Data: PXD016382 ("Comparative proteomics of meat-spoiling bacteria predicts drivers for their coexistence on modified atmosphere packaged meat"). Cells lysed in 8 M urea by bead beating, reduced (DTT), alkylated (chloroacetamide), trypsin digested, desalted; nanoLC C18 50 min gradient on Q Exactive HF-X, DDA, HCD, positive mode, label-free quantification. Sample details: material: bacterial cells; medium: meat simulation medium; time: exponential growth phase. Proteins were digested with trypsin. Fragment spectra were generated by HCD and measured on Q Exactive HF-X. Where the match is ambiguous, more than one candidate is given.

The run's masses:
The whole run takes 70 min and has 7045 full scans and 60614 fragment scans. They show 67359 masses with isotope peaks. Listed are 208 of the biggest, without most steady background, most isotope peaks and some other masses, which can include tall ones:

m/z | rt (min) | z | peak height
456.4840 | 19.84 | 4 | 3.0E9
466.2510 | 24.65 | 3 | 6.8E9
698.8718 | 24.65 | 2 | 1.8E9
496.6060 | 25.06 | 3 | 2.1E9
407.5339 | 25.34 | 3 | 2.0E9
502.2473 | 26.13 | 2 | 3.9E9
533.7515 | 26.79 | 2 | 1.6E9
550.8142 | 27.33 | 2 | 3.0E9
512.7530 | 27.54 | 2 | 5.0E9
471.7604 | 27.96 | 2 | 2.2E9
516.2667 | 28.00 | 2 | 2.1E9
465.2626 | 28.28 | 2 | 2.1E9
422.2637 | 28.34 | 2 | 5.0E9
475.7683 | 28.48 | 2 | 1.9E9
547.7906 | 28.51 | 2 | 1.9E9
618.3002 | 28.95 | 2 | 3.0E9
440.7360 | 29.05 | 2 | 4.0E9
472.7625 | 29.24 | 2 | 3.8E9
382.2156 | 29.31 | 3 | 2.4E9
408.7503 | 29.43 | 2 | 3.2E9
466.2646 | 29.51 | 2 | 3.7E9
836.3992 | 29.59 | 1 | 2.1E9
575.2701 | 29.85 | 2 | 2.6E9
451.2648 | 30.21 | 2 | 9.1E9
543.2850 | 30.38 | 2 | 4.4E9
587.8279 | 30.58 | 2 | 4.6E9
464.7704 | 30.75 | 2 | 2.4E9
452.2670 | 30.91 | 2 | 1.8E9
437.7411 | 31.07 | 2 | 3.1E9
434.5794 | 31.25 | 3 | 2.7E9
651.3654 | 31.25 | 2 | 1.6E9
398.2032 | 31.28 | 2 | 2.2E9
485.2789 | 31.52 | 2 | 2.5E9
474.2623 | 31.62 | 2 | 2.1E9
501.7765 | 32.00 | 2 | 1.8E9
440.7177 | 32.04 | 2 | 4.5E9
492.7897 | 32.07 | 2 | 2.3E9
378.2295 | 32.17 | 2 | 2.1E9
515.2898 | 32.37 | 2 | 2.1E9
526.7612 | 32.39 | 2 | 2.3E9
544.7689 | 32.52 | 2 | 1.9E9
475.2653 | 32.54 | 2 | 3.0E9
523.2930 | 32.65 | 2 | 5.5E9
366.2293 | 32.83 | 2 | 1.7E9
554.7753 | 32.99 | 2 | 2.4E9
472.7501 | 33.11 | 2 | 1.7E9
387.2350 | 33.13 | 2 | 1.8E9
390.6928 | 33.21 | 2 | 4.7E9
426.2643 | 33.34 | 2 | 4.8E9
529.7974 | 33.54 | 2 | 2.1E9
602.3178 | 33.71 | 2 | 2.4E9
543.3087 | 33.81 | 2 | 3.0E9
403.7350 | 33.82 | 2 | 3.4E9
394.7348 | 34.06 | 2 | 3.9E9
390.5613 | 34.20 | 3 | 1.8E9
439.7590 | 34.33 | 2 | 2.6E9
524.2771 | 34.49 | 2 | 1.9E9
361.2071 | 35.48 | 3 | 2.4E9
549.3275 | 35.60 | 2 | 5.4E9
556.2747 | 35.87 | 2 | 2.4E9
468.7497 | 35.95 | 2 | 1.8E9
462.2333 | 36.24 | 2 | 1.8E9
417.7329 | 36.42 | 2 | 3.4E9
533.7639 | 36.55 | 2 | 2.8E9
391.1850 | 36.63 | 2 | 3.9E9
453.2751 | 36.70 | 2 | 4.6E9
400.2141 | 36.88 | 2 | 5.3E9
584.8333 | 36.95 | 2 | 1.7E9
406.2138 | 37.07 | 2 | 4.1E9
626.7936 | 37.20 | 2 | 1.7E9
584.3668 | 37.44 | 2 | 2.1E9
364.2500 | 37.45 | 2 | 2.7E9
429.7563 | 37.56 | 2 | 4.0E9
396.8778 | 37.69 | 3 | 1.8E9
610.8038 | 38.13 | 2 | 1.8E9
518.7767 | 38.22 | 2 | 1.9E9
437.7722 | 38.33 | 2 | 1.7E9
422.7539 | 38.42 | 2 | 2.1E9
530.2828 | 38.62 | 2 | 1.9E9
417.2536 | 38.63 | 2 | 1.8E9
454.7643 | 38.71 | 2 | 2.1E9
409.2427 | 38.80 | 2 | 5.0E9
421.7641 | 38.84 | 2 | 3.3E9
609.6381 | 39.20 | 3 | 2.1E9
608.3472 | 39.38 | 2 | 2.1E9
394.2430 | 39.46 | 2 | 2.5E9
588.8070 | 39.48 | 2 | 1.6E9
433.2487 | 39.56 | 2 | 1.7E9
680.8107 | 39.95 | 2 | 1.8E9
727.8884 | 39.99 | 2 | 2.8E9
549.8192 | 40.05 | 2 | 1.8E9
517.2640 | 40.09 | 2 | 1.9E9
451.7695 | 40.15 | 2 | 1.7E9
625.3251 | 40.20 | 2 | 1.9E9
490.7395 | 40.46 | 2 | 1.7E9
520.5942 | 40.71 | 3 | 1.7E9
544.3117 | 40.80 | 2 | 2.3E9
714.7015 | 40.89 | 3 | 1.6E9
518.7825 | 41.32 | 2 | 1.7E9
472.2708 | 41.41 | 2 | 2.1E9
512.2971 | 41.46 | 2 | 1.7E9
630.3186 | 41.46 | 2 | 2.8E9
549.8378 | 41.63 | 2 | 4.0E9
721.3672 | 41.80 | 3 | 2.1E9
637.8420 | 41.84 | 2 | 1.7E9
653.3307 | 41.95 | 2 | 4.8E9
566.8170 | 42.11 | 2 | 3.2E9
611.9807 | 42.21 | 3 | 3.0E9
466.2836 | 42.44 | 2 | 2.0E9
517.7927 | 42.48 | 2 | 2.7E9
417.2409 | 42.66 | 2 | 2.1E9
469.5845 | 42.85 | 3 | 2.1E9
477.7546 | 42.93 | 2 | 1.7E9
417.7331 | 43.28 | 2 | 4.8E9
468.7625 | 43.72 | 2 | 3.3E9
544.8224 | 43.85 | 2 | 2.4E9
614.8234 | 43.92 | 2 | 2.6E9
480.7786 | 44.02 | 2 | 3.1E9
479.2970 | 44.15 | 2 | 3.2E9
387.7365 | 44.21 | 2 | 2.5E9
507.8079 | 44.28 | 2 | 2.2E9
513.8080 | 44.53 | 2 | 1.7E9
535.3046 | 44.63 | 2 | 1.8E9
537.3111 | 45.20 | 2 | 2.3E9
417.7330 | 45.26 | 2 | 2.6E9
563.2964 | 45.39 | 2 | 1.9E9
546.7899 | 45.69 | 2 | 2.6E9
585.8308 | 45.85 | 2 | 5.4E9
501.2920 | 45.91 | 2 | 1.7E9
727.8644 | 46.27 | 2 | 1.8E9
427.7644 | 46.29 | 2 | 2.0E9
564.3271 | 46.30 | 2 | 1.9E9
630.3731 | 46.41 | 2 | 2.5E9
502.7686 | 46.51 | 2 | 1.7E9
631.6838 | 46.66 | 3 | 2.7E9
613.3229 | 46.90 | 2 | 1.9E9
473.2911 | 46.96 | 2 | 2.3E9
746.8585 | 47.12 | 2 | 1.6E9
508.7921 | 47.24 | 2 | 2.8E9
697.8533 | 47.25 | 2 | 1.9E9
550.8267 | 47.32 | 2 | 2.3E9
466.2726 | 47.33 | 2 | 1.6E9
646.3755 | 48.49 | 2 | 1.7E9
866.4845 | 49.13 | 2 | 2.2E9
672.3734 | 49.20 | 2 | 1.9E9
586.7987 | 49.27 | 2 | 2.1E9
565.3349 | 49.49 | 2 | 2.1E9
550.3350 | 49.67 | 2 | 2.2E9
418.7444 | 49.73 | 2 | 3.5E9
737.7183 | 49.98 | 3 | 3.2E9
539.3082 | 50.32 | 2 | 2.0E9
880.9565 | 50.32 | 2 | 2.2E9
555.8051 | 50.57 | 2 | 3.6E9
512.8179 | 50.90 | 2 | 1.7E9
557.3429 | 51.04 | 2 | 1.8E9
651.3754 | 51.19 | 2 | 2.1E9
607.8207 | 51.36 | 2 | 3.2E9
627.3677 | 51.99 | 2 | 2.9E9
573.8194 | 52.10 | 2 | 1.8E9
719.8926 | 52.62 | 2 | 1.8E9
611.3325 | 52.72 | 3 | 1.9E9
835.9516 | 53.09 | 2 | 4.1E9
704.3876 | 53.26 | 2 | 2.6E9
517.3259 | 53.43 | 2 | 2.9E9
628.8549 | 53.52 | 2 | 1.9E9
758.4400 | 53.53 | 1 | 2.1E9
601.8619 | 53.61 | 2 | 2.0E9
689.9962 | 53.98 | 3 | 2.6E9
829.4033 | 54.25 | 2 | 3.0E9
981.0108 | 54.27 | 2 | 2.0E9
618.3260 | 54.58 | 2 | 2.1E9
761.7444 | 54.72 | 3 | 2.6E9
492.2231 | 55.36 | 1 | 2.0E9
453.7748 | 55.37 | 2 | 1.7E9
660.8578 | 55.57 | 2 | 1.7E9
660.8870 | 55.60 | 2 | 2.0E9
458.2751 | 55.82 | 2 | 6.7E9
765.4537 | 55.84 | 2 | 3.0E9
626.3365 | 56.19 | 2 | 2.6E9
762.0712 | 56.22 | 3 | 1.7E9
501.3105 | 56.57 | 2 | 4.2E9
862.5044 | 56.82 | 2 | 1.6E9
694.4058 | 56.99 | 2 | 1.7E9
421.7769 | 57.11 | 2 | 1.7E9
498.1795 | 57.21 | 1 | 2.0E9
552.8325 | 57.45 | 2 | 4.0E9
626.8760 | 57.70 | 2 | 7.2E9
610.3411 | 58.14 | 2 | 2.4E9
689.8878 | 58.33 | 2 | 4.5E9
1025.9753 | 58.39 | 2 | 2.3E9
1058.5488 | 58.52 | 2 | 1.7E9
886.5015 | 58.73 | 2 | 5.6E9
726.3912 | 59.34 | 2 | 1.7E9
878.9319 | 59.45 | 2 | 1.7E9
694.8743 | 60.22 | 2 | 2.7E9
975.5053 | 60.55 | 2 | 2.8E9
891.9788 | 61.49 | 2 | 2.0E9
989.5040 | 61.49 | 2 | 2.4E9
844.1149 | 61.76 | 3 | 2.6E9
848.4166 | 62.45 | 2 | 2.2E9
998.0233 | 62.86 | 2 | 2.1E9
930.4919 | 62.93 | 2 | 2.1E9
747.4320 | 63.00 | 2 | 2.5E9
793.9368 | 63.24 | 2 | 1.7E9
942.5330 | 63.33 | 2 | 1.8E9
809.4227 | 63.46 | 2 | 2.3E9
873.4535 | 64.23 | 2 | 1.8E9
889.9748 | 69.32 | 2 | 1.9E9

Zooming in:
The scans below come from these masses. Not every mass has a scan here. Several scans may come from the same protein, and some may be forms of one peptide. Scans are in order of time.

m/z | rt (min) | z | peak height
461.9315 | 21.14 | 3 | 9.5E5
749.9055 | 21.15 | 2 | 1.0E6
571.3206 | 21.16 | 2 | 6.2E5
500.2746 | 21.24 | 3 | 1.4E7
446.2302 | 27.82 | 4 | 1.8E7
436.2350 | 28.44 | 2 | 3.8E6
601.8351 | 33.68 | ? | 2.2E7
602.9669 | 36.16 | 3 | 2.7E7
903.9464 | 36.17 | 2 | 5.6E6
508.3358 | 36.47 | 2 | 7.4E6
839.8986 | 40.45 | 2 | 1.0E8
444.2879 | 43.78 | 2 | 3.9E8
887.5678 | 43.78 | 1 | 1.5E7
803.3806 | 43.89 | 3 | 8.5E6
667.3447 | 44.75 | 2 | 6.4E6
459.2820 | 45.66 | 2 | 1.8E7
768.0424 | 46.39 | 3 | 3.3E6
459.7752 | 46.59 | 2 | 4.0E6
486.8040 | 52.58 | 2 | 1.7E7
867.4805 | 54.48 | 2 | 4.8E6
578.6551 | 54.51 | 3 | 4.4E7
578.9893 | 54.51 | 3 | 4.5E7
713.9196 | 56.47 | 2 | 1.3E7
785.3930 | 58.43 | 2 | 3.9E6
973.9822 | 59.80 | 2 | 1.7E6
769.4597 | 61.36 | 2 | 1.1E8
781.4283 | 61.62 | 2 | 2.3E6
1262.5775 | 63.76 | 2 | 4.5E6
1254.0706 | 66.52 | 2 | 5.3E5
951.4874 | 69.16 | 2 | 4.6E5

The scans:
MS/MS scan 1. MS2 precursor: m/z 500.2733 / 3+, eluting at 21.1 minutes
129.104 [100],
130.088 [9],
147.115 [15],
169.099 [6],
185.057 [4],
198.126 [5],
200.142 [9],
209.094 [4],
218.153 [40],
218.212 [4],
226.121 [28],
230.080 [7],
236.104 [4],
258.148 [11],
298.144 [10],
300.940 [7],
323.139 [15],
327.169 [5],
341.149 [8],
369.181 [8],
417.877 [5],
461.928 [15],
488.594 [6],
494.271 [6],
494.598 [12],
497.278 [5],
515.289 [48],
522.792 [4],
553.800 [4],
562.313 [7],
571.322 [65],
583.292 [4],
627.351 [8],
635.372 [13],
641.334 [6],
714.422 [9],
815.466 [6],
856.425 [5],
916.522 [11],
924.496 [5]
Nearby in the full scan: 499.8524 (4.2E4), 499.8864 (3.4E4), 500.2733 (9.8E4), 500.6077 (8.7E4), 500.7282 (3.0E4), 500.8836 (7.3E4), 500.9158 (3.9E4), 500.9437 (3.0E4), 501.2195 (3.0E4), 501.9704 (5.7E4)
Candidate: DNKPQTTAKPAEAK - 0.99
From: Uncharacterized protein (KIJ12_01765, A0A9Q3SX94)
Explained peaks:
mz,ion
129.104,y1-H2O+
130.088,y1-NH3+
147.115,y1+
169.099,int PA
198.126,int PQ-CO
200.142,y2-H2O+
218.153,y2+
226.121,int PQ
230.080,b2+
258.148,y5++
298.144,int PAE
327.169,int PQT
341.149,b3-NH3+
369.181,int PAEA
461.928,y13+++
494.271,p-H2O+++
494.598,p-NH3+++
497.278,y5-H2O+
515.289,y5+
522.792,y10++
562.313,y11-H2O++
571.322,y11++
583.292,b5+
627.351,int PQTTAK
635.372,y12++
641.334,b12++
714.422,y7+
815.466,y8+
856.425,b8+
916.522,y9+

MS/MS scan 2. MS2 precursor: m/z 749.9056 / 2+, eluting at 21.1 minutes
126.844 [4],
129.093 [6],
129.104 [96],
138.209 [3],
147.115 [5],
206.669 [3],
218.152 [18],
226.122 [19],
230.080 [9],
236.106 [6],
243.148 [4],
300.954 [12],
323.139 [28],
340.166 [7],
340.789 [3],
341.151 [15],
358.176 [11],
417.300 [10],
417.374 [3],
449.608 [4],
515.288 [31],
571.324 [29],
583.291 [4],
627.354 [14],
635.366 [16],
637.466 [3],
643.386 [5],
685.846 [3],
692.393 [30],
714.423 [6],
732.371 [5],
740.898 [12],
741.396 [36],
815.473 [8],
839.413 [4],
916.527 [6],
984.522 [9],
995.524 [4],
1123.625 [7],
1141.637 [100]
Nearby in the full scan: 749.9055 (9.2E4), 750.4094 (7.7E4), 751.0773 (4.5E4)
Same neutral mass as scan 1, in a different charge state and at about the same time. Recurring here: that scan's y1+, y2+, y5+, y7+, y8+, y9+, y11++ and y12++.
Candidate: DNKPQTTAKPAEAK - 0.99
From: Uncharacterized protein (KIJ12_01765, A0A9Q3SX94)
Explained peaks:
mz,ion
129.104,y1-H2O+
147.115,y1+
218.152,y2+
226.122,int PQ
230.080,b2+
243.148,int NK
340.166,b3-H2O+
341.151,b3-NH3+
358.176,b3+
515.288,y5+
571.324,y11++
583.291,b5+
627.354,int PQTTAK
635.366,y12++
643.386,y6+
692.393,y13++
714.423,y7+
740.898,p-H2O++
741.396,p-NH3++
815.473,y8+
916.527,y9+
984.522,b9+
1123.625,y11-H2O+
1141.637,y11+

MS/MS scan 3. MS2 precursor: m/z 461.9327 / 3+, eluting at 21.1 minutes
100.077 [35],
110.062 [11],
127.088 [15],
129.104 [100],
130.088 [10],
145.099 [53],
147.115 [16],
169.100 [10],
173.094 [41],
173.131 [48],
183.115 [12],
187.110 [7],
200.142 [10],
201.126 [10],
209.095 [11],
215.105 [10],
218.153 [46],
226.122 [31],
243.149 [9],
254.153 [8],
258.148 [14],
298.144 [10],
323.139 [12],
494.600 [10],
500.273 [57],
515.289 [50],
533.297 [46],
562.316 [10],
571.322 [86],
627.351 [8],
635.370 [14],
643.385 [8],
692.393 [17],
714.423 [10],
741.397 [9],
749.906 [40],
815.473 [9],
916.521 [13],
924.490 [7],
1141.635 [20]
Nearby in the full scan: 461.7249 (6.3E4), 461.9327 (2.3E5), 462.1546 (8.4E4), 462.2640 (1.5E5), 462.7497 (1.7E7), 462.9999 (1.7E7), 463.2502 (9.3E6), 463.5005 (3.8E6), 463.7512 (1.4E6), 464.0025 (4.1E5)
Against scan 2, the neutral mass is about 115.02 Da lighter. The two peak together, so the shorter may have broken off the longer in the ion source. Recurring here: scan 2's y5+, y6+, y7+, y8+, y9+, y11+, y11++ and y12++. Moved by the same mass: that scan's b3+ to 243.149 (b2+ here).
Candidate: NKPQTTAKPAEAK - 0.99
From: Uncharacterized protein (KIJ12_01765, A0A9Q3SX94)
Explained peaks:
mz,ion
129.104,y1-H2O+
130.088,y1-NH3+
147.115,y1+
200.142,y2-H2O+
201.126,y2-NH3+
218.153,y2+
226.122,b2-NH3+
243.149,b2+
258.148,y5++
298.144,int PAE
515.289,y5+
562.316,y11-H2O++
571.322,y11++
627.351,int PQTTAK
635.370,y12++
643.385,y6+
692.393,p++
714.423,y7+
741.397,b7+
815.473,y8+
916.521,y9+
1141.635,y11+

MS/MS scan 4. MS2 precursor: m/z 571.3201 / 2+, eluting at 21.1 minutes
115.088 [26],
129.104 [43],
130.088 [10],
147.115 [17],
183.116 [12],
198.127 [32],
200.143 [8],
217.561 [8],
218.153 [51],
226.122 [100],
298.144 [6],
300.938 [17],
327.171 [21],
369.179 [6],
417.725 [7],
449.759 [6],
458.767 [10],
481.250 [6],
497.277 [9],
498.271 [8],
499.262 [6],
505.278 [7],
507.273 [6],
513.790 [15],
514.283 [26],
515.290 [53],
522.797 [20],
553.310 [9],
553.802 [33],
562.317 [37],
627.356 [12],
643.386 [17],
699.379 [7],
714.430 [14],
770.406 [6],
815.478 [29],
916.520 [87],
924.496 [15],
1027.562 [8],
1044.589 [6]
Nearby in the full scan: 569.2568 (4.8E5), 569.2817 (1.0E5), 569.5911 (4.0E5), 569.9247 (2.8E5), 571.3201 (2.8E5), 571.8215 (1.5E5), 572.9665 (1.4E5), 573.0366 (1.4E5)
Relative to scan 3, this peptide measures about 242.15 Da lighter. The peaks in common include scan 3's y1+, y2+, y5+, y6+, y7+, y8+ and y9+.
Candidate: PQTTAKPAEAK - 0.99
From: Uncharacterized protein (KIJ12_01765, A0A9Q3SX94)
Explained peaks:
mz,ion
129.104,y1-H2O+
130.088,y1-NH3+
147.115,y1+
198.127,a2+
200.143,y2-H2O+
218.153,y2+
226.122,b2+
298.144,int PAE
327.171,b3+
449.759,y9-H2O++
458.767,y9++
481.250,b5-H2O+
497.277,y5-H2O+
498.271,b10++
499.262,b5+
513.790,y10-H2O++
514.283,y10-NH3++
515.290,y5+
522.797,y10++
562.317,p-H2O++
627.356,b6+
643.386,y6+
714.430,y7+
815.478,y8+
916.520,y9+
924.496,b9+
1027.562,y10-NH3+
1044.589,y10+

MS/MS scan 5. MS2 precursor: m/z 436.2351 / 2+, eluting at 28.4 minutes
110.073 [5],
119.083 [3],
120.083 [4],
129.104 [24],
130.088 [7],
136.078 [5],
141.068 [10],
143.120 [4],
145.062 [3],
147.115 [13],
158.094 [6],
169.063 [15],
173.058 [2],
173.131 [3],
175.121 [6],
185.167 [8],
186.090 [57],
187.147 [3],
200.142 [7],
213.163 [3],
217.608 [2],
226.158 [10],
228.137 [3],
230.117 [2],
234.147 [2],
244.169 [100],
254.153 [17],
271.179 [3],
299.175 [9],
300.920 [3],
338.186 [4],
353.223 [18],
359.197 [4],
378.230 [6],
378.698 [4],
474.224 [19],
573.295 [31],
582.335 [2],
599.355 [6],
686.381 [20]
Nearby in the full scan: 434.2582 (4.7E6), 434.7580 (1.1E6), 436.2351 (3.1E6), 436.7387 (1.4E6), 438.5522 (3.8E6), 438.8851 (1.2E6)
Candidate: ANIVDDPK - 0.99
From: Putative 2-succinyl-6-hydroxy-2,4-cyclohexadiene-1-carboxylate synthase (menH, A0A9Q3XU69)
Explained peaks:
mz,ion
129.104,y1-H2O+
130.088,y1-NH3+
147.115,y1+
158.094,a2+
169.063,b2-NH3+
185.167,int IV-CO
186.090,b2+
200.142,int NI-CO
213.163,int IV
226.158,y2-H2O+
228.137,int NI
244.169,y2+
271.179,a3+
299.175,b3+
359.197,y3+
474.224,y4+
573.295,y5+
686.381,y6+

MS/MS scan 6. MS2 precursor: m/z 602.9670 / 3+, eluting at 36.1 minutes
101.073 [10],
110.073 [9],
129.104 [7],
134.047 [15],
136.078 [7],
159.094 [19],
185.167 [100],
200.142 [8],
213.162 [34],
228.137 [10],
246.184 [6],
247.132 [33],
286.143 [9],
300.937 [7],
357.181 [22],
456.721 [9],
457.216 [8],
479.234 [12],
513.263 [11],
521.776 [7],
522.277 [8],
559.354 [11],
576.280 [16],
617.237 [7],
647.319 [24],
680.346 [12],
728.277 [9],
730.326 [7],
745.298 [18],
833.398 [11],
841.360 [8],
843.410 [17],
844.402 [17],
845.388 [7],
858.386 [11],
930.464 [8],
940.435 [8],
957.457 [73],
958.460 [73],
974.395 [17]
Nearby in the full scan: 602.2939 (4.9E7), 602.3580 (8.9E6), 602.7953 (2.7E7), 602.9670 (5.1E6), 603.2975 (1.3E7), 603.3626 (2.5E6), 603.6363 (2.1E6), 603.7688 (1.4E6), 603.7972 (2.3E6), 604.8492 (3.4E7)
Candidate: KENETVATTWANESAR - 0.60
From: Uncharacterized protein (KIJ12_01765, A0A9Q3SX94), if the peptide is right
Explained peaks:
mz,ion
159.094,immonium W
479.234,b9-NH3++
576.280,y5+
647.319,y6+
833.398,y7+
957.457,b9-NH3+
958.460,b9-NH3+ 13C

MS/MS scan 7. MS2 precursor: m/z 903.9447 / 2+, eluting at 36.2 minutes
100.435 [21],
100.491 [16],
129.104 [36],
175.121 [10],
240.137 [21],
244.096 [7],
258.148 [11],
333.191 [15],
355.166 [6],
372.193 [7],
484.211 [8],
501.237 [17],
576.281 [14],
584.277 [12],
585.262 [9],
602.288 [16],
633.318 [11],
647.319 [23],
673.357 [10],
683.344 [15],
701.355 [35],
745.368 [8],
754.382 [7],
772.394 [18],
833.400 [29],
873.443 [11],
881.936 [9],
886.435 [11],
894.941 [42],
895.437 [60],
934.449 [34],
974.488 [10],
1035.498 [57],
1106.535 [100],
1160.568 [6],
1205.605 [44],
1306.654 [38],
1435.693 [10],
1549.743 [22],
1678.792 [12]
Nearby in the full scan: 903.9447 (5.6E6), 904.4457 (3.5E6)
Candidate: KENETVATTWANESAR - 0.99
From: Uncharacterized protein (KIJ12_01765, A0A9Q3SX94)
Explained peaks:
mz,ion
175.121,y1+
240.137,b2-H2O+
244.096,int EN
258.148,b2+
333.191,y3+
355.166,b3-NH3+
372.193,b3+
484.211,b4-NH3+
501.237,b4+
576.281,y5+
584.277,b5-H2O+
585.262,b5-NH3+
602.288,b5+
647.319,y6+
673.357,a6+
683.344,b6-H2O+
701.355,b6+
754.382,b7-H2O+
772.394,b7+
833.400,y7+
873.443,b8+
894.941,p-H2O++
895.437,p-NH3++
934.449,y8+
974.488,b9+
1035.498,y9+
1106.535,y10+
1160.568,b10+
1205.605,y11+
1306.654,y12+
1435.693,y13+
1549.743,y14+
1678.792,y15+

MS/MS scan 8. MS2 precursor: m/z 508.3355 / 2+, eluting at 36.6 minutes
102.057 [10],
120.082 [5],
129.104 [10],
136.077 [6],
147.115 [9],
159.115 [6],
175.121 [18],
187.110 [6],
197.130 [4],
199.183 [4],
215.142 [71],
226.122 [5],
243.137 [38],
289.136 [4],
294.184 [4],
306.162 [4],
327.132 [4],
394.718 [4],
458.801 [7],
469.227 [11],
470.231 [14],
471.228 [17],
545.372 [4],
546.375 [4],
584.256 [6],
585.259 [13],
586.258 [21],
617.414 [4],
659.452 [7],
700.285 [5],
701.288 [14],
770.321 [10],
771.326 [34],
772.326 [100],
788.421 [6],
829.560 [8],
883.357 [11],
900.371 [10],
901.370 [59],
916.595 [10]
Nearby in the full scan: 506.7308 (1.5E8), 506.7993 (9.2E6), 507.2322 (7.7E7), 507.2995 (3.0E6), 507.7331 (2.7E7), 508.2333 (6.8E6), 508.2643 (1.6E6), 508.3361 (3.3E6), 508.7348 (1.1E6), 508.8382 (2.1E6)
Candidate: VSGLTAVIKK - 0.90
From: Uncharacterized protein (KIJ12_01765, A0A9Q3SX94)
Explained peaks:
mz,ion
129.104,y1-H2O+
147.115,y1+
159.115,a2+
187.110,b2+
226.122,b3-H2O+
458.801,y9++
659.452,y6+
829.560,y8+
916.595,y9+

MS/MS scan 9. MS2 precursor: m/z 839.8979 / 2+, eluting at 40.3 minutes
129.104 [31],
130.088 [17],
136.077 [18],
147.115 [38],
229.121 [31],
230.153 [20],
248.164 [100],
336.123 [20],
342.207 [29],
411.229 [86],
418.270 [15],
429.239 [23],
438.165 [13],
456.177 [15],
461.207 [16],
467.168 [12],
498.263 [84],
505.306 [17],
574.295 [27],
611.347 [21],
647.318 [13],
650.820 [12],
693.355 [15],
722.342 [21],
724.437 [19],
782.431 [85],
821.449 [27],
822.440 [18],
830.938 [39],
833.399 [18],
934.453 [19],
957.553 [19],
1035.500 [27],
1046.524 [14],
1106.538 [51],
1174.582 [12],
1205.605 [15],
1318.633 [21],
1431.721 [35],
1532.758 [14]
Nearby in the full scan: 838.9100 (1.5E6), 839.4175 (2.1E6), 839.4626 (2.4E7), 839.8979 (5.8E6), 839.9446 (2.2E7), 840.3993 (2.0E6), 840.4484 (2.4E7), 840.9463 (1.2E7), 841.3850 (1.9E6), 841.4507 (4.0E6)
Relative to scan 7, this peptide measures about 128.09 Da lighter. Shared peaks include that scan's y6+, y7+, y8+, y9+, y10+ and y11+.
Candidate: ENETVATTWANESAR - 0.90
From: Uncharacterized protein (KIJ12_01765, A0A9Q3SX94)
Explained peaks:
mz,ion
456.177,b4-H2O+
647.318,y6+
833.399,y7+
934.453,y8+
1035.500,y9+
1106.538,y10+
1205.605,y11+

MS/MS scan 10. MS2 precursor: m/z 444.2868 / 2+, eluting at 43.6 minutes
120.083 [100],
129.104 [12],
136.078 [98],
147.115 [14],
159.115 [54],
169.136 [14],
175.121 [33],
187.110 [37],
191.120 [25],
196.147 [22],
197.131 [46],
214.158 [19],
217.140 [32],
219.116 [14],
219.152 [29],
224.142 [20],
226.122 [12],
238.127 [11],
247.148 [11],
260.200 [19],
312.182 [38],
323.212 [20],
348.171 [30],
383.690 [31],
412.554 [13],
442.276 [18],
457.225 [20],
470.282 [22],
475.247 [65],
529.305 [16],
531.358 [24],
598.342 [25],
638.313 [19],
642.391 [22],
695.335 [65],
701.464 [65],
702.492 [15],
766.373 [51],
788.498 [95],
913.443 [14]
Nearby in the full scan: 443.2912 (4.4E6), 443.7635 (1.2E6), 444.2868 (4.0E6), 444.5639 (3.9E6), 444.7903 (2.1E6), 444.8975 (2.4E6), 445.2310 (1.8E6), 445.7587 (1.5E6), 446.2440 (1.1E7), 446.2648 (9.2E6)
Compared with scan 8, this peptide measures about 128.10 Da lighter. Recurring here: scan 8's b2+ and y1+. Shifted by that mass: that scan's y6+ to 531.358 (y5+ here), y8+ to 701.464 (y7+ here), y9+ to 788.498 (y8+ here).
Candidate: VSGLTAVIK - 0.99
From: Uncharacterized protein (KIJ12_01765, A0A9Q3SX94)
Explained peaks:
mz,ion
129.104,y1-H2O+
147.115,y1+
159.115,a2+
187.110,b2+
226.122,b3-H2O+
260.200,y2+
529.305,b6+
531.358,y5+
701.464,y7+
788.498,y8+

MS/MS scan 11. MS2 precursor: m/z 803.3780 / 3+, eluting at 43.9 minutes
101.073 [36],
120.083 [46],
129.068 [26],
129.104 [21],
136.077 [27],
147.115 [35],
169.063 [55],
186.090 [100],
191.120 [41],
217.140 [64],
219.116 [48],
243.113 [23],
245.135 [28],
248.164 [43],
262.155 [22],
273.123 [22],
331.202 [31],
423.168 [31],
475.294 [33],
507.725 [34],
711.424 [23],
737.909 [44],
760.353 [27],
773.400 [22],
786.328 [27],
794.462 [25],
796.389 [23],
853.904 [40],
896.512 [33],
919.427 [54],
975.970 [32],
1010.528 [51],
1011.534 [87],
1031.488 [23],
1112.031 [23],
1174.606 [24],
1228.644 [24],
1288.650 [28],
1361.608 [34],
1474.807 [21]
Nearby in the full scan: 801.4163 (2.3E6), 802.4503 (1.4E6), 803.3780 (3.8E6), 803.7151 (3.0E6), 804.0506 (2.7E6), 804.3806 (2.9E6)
Candidate: no reliable match

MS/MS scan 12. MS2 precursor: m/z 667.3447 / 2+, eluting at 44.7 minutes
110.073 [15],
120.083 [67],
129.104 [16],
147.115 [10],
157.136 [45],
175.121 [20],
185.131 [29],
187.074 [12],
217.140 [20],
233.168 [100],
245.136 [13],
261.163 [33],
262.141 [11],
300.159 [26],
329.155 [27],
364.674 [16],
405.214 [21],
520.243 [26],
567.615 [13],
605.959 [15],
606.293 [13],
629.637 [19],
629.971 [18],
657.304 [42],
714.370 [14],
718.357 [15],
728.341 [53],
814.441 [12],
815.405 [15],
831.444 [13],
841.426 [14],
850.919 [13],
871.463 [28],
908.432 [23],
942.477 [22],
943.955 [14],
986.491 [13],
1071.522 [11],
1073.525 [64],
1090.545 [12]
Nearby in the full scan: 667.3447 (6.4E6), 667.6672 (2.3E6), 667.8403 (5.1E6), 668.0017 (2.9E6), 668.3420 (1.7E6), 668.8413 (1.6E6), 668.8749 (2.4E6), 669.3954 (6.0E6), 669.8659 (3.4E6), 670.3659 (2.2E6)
Candidate: FLSDGPENVIDK - 0.99
From: Tellurite resistance protein (C122C_1699, A0ABM9V8Q1)
Explained peaks:
mz,ion
120.083,immonium F
129.104,y1-H2O+
147.115,y1+
233.168,a2+
261.163,b2+
262.141,y2+
520.243,b5+
728.341,b7-H2O+
814.441,y7+
871.463,y8+
986.491,y9+
1073.525,y10+

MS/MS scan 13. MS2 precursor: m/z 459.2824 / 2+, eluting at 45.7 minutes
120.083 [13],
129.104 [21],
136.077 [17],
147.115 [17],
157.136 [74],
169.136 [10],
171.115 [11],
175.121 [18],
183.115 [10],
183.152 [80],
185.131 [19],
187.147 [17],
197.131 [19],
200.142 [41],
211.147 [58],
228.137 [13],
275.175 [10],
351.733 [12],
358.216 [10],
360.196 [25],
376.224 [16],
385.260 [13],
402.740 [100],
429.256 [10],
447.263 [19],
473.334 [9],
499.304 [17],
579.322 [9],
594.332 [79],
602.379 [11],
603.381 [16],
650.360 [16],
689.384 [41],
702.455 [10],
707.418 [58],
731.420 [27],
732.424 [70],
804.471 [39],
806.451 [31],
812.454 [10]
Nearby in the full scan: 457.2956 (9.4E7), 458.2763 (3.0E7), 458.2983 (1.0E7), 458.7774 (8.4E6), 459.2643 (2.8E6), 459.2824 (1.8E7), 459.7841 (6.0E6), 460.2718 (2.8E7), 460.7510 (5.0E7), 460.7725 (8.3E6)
Candidate: LPLFATQK - 0.99
From: Putative 2-succinyl-6-hydroxy-2,4-cyclohexadiene-1-carboxylate synthase (menH, A0A9Q3XU69)
Explained peaks:
mz,ion
120.083,immonium F
129.104,y1-H2O+
147.115,y1+
183.152,a2+
211.147,b2+
275.175,y2+
358.216,y3-H2O+
376.224,y3+
402.740,y7++
429.256,y4-H2O+
447.263,y4+
594.332,y5+
707.418,y6+
804.471,y7+

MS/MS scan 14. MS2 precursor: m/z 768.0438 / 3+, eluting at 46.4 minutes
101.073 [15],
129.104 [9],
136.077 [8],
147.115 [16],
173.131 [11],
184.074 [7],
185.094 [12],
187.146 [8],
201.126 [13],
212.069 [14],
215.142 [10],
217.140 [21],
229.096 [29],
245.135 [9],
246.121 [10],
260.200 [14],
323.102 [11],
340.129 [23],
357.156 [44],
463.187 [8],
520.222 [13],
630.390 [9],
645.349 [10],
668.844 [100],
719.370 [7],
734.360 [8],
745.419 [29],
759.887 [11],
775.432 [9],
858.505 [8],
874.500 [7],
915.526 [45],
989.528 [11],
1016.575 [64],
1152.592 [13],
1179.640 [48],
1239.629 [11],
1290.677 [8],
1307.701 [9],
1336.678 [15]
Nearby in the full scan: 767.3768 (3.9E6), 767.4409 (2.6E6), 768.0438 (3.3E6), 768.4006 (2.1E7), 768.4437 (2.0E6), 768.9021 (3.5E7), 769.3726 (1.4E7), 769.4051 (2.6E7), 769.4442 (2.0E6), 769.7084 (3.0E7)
Candidate: not identified

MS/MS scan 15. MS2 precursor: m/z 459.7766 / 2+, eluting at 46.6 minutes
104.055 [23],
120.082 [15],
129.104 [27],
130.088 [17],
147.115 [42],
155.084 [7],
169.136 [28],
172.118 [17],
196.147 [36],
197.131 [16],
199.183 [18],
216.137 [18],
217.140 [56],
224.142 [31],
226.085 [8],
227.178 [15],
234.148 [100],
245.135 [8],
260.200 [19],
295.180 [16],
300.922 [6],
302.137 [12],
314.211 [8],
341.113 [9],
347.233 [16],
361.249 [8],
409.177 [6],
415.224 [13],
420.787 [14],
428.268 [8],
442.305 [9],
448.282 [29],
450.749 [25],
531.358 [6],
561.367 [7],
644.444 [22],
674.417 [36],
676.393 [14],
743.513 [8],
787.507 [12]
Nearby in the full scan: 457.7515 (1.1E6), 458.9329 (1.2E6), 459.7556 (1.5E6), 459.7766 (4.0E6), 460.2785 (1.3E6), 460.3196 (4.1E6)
Candidate: none found

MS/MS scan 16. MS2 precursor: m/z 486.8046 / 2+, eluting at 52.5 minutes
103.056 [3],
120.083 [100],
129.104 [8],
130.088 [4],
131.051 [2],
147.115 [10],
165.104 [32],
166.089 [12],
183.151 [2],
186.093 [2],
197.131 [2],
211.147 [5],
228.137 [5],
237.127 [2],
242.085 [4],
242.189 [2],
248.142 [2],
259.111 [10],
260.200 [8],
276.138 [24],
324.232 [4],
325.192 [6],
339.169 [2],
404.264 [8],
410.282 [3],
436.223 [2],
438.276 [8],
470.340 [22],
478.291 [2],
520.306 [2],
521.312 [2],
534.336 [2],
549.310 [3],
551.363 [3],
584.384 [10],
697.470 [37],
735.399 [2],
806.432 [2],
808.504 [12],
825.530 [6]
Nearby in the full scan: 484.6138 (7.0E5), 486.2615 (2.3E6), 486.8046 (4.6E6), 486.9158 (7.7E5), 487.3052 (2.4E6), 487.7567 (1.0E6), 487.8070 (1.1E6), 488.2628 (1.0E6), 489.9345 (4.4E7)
Candidate: FQLNPLIK - 0.99
From: Tellurite resistance protein (C122C_1699, A0ABM9V8Q1)
Explained peaks:
mz,ion
120.083,immonium F
129.104,y1-H2O+
130.088,y1-NH3+
147.115,y1+
183.151,int PL-CO
211.147,int PL
228.137,int LN
242.189,y2-H2O+
248.142,a2+
259.111,b2-NH3+
260.200,y2+
276.138,b2+
324.232,int PLI
325.192,int LNP
438.276,int LNPL
470.340,y4+
478.291,p-NH3++
584.384,y5+
697.470,y6+
808.504,y7-NH3+
825.530,y7+

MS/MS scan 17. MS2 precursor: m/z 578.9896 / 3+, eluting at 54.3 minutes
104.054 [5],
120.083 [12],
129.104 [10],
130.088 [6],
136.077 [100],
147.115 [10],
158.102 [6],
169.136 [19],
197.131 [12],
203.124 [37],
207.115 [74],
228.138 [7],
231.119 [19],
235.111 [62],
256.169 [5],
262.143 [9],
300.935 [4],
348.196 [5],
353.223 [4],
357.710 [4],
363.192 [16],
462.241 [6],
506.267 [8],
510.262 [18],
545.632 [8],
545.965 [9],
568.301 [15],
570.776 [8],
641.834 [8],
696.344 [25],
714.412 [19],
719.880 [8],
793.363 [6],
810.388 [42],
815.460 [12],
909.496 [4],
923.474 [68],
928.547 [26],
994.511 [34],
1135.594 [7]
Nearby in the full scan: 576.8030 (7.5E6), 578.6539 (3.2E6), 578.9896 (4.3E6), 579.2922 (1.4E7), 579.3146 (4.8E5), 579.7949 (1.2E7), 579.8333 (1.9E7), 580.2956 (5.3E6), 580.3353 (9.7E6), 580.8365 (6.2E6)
Candidate: VPVGVFPEGAFKPFDK isolated at M+1 - 0.99
From: Uncharacterized protein (KIJ12_01765, A0A9Q3SX94)
Explained peaks:
mz,ion
120.083,immonium F
129.104,y1-H2O+
130.088,y1-NH3+
147.115,y1+
169.136,a2+
197.131,b2+
262.143,y2+
353.223,b4+
506.267,y4+
545.632,y15+++
545.965,y15+++ 13C
568.301,y10++
641.834,y11++
719.880,y13++
909.496,y8+
1135.594,y10+

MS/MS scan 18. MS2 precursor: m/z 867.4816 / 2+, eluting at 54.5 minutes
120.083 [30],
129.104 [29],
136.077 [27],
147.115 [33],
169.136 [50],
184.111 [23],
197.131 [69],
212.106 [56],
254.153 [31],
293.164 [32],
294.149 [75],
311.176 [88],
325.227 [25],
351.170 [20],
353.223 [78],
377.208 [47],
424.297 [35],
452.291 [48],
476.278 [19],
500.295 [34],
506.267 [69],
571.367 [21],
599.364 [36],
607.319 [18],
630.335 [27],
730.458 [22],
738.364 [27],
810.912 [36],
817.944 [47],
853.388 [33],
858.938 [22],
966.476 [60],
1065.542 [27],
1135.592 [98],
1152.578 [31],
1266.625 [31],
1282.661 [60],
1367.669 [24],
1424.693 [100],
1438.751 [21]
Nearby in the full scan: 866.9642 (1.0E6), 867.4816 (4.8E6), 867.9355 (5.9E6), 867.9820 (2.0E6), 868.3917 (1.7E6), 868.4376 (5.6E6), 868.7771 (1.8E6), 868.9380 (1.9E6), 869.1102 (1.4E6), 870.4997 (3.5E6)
Candidate: VPVGVFPEGAFKPFDK - 0.99
From: Uncharacterized protein (KIJ12_01765, A0A9Q3SX94)
Explained peaks:
mz,ion
120.083,immonium F
129.104,y1-H2O+
147.115,y1+
169.136,a2+
197.131,b2+
254.153,int PVG
325.227,a4+
353.223,b4+
424.297,a5+
452.291,b5+
500.295,int PVGVF
506.267,y4+
571.367,a6+
599.364,b6+
630.335,int PEGAFK
817.944,y15++
1135.592,y10+
1282.661,y11+
1438.751,y13+
Likely interfering peptide: NPVGTNSVIDMMVTEK [z=2] - b2+ 212.106, b3+ 311.176, y3+ 377.208, y4+ 476.278, y5+ 607.319, y6+ 738.364, y7+ 853.388, y8+ 966.476, y9+ 1065.542, y10+ 1152.578, y11+ 1266.625, y12+ 1367.669, y13+ 1424.693

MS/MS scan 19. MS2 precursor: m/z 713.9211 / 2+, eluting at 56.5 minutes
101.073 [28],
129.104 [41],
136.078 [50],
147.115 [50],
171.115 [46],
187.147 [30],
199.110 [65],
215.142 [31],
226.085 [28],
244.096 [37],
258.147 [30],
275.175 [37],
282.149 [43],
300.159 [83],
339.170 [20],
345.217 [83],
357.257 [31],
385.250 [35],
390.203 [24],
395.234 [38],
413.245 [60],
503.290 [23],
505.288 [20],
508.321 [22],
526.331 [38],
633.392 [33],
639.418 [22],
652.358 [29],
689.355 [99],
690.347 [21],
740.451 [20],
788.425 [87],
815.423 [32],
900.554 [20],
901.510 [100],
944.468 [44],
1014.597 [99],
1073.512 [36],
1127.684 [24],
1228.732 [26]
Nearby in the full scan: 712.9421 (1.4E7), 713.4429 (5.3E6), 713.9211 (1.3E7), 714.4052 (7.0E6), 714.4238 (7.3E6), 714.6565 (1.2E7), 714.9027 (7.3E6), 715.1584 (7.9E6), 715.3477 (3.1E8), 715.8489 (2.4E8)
Candidate: TPTILLVGELDQK - 0.99
From: Putative 2-succinyl-6-hydroxy-2,4-cyclohexadiene-1-carboxylate synthase (menH, A0A9Q3XU69)
Explained peaks:
mz,ion
101.073,immonium Q
129.104,y1-H2O+
147.115,y1+
171.115,a2+
187.147,int TI-CO
199.110,b2+
215.142,int TI
244.096,int DQ
258.147,y2-NH3+
275.175,y2+
282.149,b3-H2O+
300.159,b3+
385.250,a4+
390.203,y3+
395.234,b4-H2O+
413.245,b4+
503.290,y4+
508.321,b5-H2O+
526.331,b5+
639.418,b6+
689.355,y6+
788.425,y7+
901.510,y8+
1014.597,y9+
1127.684,y10+
1228.732,y11+

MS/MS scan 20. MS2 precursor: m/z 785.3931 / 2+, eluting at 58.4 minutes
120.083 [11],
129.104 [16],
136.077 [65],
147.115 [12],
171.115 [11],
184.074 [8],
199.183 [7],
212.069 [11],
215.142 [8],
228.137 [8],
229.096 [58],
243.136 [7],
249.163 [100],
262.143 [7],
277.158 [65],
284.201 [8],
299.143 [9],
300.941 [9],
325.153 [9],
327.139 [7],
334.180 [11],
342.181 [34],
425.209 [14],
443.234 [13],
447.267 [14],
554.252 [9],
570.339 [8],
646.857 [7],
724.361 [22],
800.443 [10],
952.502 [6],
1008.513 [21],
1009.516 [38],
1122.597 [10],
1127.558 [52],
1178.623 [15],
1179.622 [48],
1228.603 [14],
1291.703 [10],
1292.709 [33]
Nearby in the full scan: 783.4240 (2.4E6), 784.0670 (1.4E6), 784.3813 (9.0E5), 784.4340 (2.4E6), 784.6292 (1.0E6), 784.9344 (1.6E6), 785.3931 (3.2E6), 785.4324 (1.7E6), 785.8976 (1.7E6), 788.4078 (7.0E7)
Candidate: NNLTPDVMDFYLK - 0.90
From: Peptide methionine sulfoxide reductase MsrA (msrA, A0ABP2B5C3)
Explained peaks:
mz,ion
120.083,immonium F
129.104,y1-H2O+
136.077,immonium Y
147.115,y1+
212.069,b2-NH3+
229.096,b2+
325.153,b3-NH3+
342.181,b3+
443.234,b4+
570.339,y4+
1127.558,y9+
1228.603,y10+
Likely interfering peptide: YIIGLGNIGLEYDK [z=2] - y2+ 262.143, b2+ 277.158, y3+ 425.209, b4+ 447.267, y4+ 554.252, y6+ 724.361, y9+ 1008.513, y11+ 1178.623, y12+ 1291.703

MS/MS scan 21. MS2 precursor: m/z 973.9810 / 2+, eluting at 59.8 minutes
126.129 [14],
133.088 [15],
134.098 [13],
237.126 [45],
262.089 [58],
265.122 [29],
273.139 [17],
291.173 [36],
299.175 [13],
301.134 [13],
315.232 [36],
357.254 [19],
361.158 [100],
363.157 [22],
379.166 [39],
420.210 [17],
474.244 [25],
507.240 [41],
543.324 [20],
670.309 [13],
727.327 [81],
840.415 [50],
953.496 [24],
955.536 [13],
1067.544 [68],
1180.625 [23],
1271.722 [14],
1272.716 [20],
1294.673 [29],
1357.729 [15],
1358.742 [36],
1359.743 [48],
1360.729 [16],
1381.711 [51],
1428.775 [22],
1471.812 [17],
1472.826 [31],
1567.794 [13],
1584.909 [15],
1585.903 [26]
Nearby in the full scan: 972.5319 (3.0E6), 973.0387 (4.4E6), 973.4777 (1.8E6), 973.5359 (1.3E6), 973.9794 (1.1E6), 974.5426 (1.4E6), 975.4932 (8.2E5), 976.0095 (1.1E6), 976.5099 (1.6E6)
Candidate: TYNWSNINLLGYSMGGR isolated at M+1 - 0.99
From: Putative 2-succinyl-6-hydroxy-2,4-cyclohexadiene-1-carboxylate synthase (menH, A0A9Q3XU69)
Explained peaks:
mz,ion
237.126,a2+
265.122,b2+
273.139,int NW-CO
301.134,int NW
361.158,b3-H2O+
379.166,b3+
420.210,y4+
507.240,y5+
670.309,y6+
727.327,y7+
840.415,y8+
953.496,y9+
1067.544,y10+
1180.625,y11+
1294.673,y12+
1381.711,y13+
1567.794,y14+

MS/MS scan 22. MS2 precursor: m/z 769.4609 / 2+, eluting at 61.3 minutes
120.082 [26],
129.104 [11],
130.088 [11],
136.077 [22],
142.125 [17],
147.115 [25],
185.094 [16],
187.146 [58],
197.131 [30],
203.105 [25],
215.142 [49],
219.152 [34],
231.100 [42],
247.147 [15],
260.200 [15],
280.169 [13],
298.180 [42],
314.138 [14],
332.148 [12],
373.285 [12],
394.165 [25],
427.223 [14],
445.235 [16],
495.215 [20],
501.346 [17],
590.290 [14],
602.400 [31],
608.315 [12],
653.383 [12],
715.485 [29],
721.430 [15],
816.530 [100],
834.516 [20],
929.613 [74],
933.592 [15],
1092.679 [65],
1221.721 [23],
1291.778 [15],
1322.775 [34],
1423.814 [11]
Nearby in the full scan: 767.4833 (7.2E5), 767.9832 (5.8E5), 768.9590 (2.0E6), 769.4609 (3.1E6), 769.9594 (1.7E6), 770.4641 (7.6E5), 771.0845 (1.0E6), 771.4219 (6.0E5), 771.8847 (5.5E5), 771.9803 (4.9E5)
Candidate: no confident match

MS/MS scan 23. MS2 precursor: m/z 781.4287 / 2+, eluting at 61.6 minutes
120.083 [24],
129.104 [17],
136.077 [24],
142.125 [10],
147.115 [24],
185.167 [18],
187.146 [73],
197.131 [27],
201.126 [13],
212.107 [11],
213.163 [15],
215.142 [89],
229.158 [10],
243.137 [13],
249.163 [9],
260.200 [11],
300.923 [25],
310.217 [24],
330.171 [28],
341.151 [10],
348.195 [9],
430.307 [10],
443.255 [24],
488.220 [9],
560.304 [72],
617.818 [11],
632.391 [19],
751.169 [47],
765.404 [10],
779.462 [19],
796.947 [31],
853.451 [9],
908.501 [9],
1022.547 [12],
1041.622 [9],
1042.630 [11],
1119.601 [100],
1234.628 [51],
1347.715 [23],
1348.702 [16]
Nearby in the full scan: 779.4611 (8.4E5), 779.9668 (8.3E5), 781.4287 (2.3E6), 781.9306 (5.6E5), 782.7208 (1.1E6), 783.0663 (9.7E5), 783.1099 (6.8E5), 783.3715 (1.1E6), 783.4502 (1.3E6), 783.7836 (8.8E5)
Candidate: ITIDPNEFAMGLIK - 0.99
From: Uncharacterized protein (C122C_1315, A0A9Q3XSZ5)
Explained peaks:
mz,ion
120.083,immonium F
129.104,y1-H2O+
147.115,y1+
187.146,a2+
197.131,b2-H2O+
212.107,int PN
215.142,b2+
260.200,y2+
310.217,b3-H2O+
330.171,int TID
341.151,int PNE
430.307,y4+
443.255,b4+
488.220,int PNEF
560.304,y10++
617.818,y11++
632.391,y6+
779.462,y7+
908.501,y8+
1022.547,y9+
1119.601,y10+
1234.628,y11+
1347.715,y12+

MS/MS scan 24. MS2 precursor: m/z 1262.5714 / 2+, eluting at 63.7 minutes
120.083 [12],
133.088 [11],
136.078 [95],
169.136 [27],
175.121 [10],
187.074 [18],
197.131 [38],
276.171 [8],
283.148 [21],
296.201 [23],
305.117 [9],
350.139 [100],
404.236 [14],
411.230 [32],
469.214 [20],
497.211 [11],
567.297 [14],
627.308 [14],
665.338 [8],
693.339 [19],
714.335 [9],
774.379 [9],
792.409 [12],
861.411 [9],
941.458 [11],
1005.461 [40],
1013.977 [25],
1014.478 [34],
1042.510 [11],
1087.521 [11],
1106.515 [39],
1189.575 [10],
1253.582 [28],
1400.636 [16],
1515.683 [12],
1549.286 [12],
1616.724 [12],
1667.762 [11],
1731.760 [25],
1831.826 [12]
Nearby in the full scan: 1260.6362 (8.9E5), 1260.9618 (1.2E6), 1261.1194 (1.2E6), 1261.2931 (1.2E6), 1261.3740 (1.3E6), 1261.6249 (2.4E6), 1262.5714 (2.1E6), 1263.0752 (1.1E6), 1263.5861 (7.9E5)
Candidate: GEYFPVVDTDFFTGSFM[+15.9949]YGATR isolated at M+1 - 0.90
From: Uncharacterized protein (KIJ12_01765, A0A9Q3SX94)
Explained peaks:
mz,ion
120.083,immonium F
136.078,immonium Y
169.136,int PV-CO
175.121,y1+
187.074,b2+
197.131,int PV
276.171,y2+
296.201,int PVV
350.139,b3+
404.236,y4+
411.230,int PVVD
469.214,a4+
497.211,b4+
567.297,y5+
627.308,int PVVDTD
665.338,a6+
693.339,b6+
714.335,y6+
792.409,b7+
861.411,y7+
941.458,y9-CH4SO+
1005.461,y9+
1013.977,y18++
1014.478,y18++ 13C
1042.510,y10-CH4SO+
1087.521,y19++
1106.515,y10+
1189.575,y11-CH4SO+
1253.582,y11+
1400.636,y12+
1515.683,y13+
1616.724,y14+
1667.762,y15-CH4SO+
1731.760,y15+

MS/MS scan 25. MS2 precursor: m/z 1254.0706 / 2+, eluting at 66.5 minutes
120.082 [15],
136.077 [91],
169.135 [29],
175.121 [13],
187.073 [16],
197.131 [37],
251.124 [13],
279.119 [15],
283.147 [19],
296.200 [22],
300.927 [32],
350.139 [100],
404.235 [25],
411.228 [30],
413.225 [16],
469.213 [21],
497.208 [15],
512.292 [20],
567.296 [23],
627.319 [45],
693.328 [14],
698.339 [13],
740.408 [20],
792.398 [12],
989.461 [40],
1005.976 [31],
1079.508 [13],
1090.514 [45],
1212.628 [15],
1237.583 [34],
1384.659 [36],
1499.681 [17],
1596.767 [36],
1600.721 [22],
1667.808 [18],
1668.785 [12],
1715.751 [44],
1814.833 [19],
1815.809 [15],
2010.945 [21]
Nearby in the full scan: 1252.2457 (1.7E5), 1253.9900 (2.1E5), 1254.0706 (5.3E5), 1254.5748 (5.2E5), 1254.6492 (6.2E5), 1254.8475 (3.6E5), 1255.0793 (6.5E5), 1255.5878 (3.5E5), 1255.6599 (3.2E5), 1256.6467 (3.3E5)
Candidate: GEYFPVVDTDFFTGSFMYGATR - 0.90
From: Uncharacterized protein (KIJ12_01765, A0A9Q3SX94)
Explained peaks:
mz,ion
120.082,immonium F
136.077,immonium Y
169.135,int PV-CO
175.121,y1+
187.073,b2+
197.131,int PV
251.124,int FM-CO
279.119,int FM
296.200,int PVV
350.139,b3+
404.235,y4+
411.228,int PVVD
469.213,a4+
497.208,b4+
567.296,y5+
693.328,b6+
698.339,y6+
792.398,b7+
989.461,y9+
1005.976,y18++
1079.508,y19++
1090.514,y10+
1237.583,y11+
1384.659,y12+
1499.681,y13+
1600.721,y14+
1715.751,y15+
1814.833,y16+
2010.945,y18+

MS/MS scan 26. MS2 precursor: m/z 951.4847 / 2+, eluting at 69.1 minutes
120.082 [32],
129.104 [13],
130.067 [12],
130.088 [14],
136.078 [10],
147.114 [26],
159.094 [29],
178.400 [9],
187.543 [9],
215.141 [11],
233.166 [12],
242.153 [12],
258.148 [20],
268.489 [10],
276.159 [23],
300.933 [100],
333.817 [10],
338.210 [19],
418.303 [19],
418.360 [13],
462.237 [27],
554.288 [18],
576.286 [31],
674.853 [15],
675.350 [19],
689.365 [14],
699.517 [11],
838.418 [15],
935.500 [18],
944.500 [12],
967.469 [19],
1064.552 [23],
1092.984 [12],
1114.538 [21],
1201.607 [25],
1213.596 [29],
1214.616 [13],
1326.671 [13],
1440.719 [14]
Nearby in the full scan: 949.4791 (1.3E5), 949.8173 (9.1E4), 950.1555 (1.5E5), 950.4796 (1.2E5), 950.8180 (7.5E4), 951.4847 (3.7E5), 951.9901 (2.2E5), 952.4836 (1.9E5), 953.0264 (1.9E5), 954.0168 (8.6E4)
Candidate: [-17.0265]-QILTDFHEFVLNWEK - 0.99
From: Putative 2-succinyl-6-hydroxy-2,4-cyclohexadiene-1-carboxylate synthase (menH, A0A9Q3XU69)
Explained peaks:
mz,ion
120.082,immonium F
129.104,y1-H2O+
130.088,y1-NH3+
147.114,y1+
159.094,immonium W
215.141,int LT
258.148,y2-H2O+
276.159,y2+
338.210,b3+
462.237,y3+
554.288,b5+
576.286,y4+
674.853,y10++
675.350,y10++ 13C
689.365,y5+
838.418,b7+
935.500,y7+
967.469,b8+
1064.552,y8+
1114.538,b9+
1201.607,y9+
1213.596,b10+
1326.671,b11+
1440.719,b12+

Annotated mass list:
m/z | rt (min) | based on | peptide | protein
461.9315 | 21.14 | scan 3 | NKPQTTAKPAEAK | Uncharacterized protein (A0A9Q3SX94)
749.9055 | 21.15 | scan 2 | DNKPQTTAKPAEAK | Uncharacterized protein (A0A9Q3SX94)
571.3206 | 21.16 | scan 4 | PQTTAKPAEAK | Uncharacterized protein (A0A9Q3SX94)
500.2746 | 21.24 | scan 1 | DNKPQTTAKPAEAK | Uncharacterized protein (A0A9Q3SX94)
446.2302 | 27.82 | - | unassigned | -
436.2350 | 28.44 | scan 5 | ANIVDDPK | menH
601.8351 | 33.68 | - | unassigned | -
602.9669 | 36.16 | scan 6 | KENETVATTWANESAR (uncertain) | Uncharacterized protein (A0A9Q3SX94), if the peptide is right
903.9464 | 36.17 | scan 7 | KENETVATTWANESAR | Uncharacterized protein (A0A9Q3SX94)
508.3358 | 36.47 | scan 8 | VSGLTAVIKK | Uncharacterized protein (A0A9Q3SX94)
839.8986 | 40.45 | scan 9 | ENETVATTWANESAR | Uncharacterized protein (A0A9Q3SX94)
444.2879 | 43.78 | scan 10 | VSGLTAVIK | Uncharacterized protein (A0A9Q3SX94)
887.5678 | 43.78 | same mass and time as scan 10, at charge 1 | VSGLTAVIK | Uncharacterized protein (A0A9Q3SX94)
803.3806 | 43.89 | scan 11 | unassigned | -
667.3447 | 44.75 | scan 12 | FLSDGPENVIDK | Tellurite resistance protein (A0ABM9V8Q1)
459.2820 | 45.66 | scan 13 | LPLFATQK | menH
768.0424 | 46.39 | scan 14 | unassigned | -
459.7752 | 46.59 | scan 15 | unassigned | -
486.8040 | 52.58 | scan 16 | FQLNPLIK | Tellurite resistance protein (A0ABM9V8Q1)
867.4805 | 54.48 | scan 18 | VPVGVFPEGAFKPFDK | Uncharacterized protein (A0A9Q3SX94)
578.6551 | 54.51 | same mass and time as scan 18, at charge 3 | VPVGVFPEGAFKPFDK | Uncharacterized protein (A0A9Q3SX94)
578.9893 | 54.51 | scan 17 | VPVGVFPEGAFKPFDK isolated at M+1 | Uncharacterized protein (A0A9Q3SX94)
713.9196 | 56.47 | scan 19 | TPTILLVGELDQK | menH
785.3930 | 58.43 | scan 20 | NNLTPDVMDFYLK | msrA
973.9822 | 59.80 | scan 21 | TYNWSNINLLGYSMGGR isolated at M+1 | menH
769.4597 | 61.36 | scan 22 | unassigned | -
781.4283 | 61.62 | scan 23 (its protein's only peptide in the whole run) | ITIDPNEFAMGLIK | Uncharacterized protein (A0A9Q3XSZ5) (rests on one peptide)
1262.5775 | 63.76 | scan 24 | GEYFPVVDTDFFTGSFM[+15.9949]YGATR isolated at M+1 | Uncharacterized protein (A0A9Q3SX94)
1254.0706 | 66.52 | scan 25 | GEYFPVVDTDFFTGSFMYGATR | Uncharacterized protein (A0A9Q3SX94)
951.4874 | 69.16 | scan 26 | [-17.0265]-QILTDFHEFVLNWEK | menH

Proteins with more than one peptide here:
- Scans 1, 2, 3, 4, 7, 8, 9, 10, 17, 18, 24 and 25: 9 peptides of Uncharacterized protein (KIJ12_01765, A0A9Q3SX94). These scans cover residues 76-100, 107-128, 168-183 and 220-233 of its 235 residues. Scan 6 may belong here too.
- Scans 5, 13, 19, 21 and 26: 5 peptides of Putative 2-succinyl-6-hydroxy-2,4-cyclohexadiene-1-carboxylate synthase (menH, A0A9Q3XU69). These scans cover residues 63-70, 87-103, 147-169 and 215-227 of its 271 residues.
- Scans 12 and 16: 2 peptides of Tellurite resistance protein (C122C_1699, A0ABM9V8Q1). These scans cover residues 72-83 and 142-149 of its 149 residues.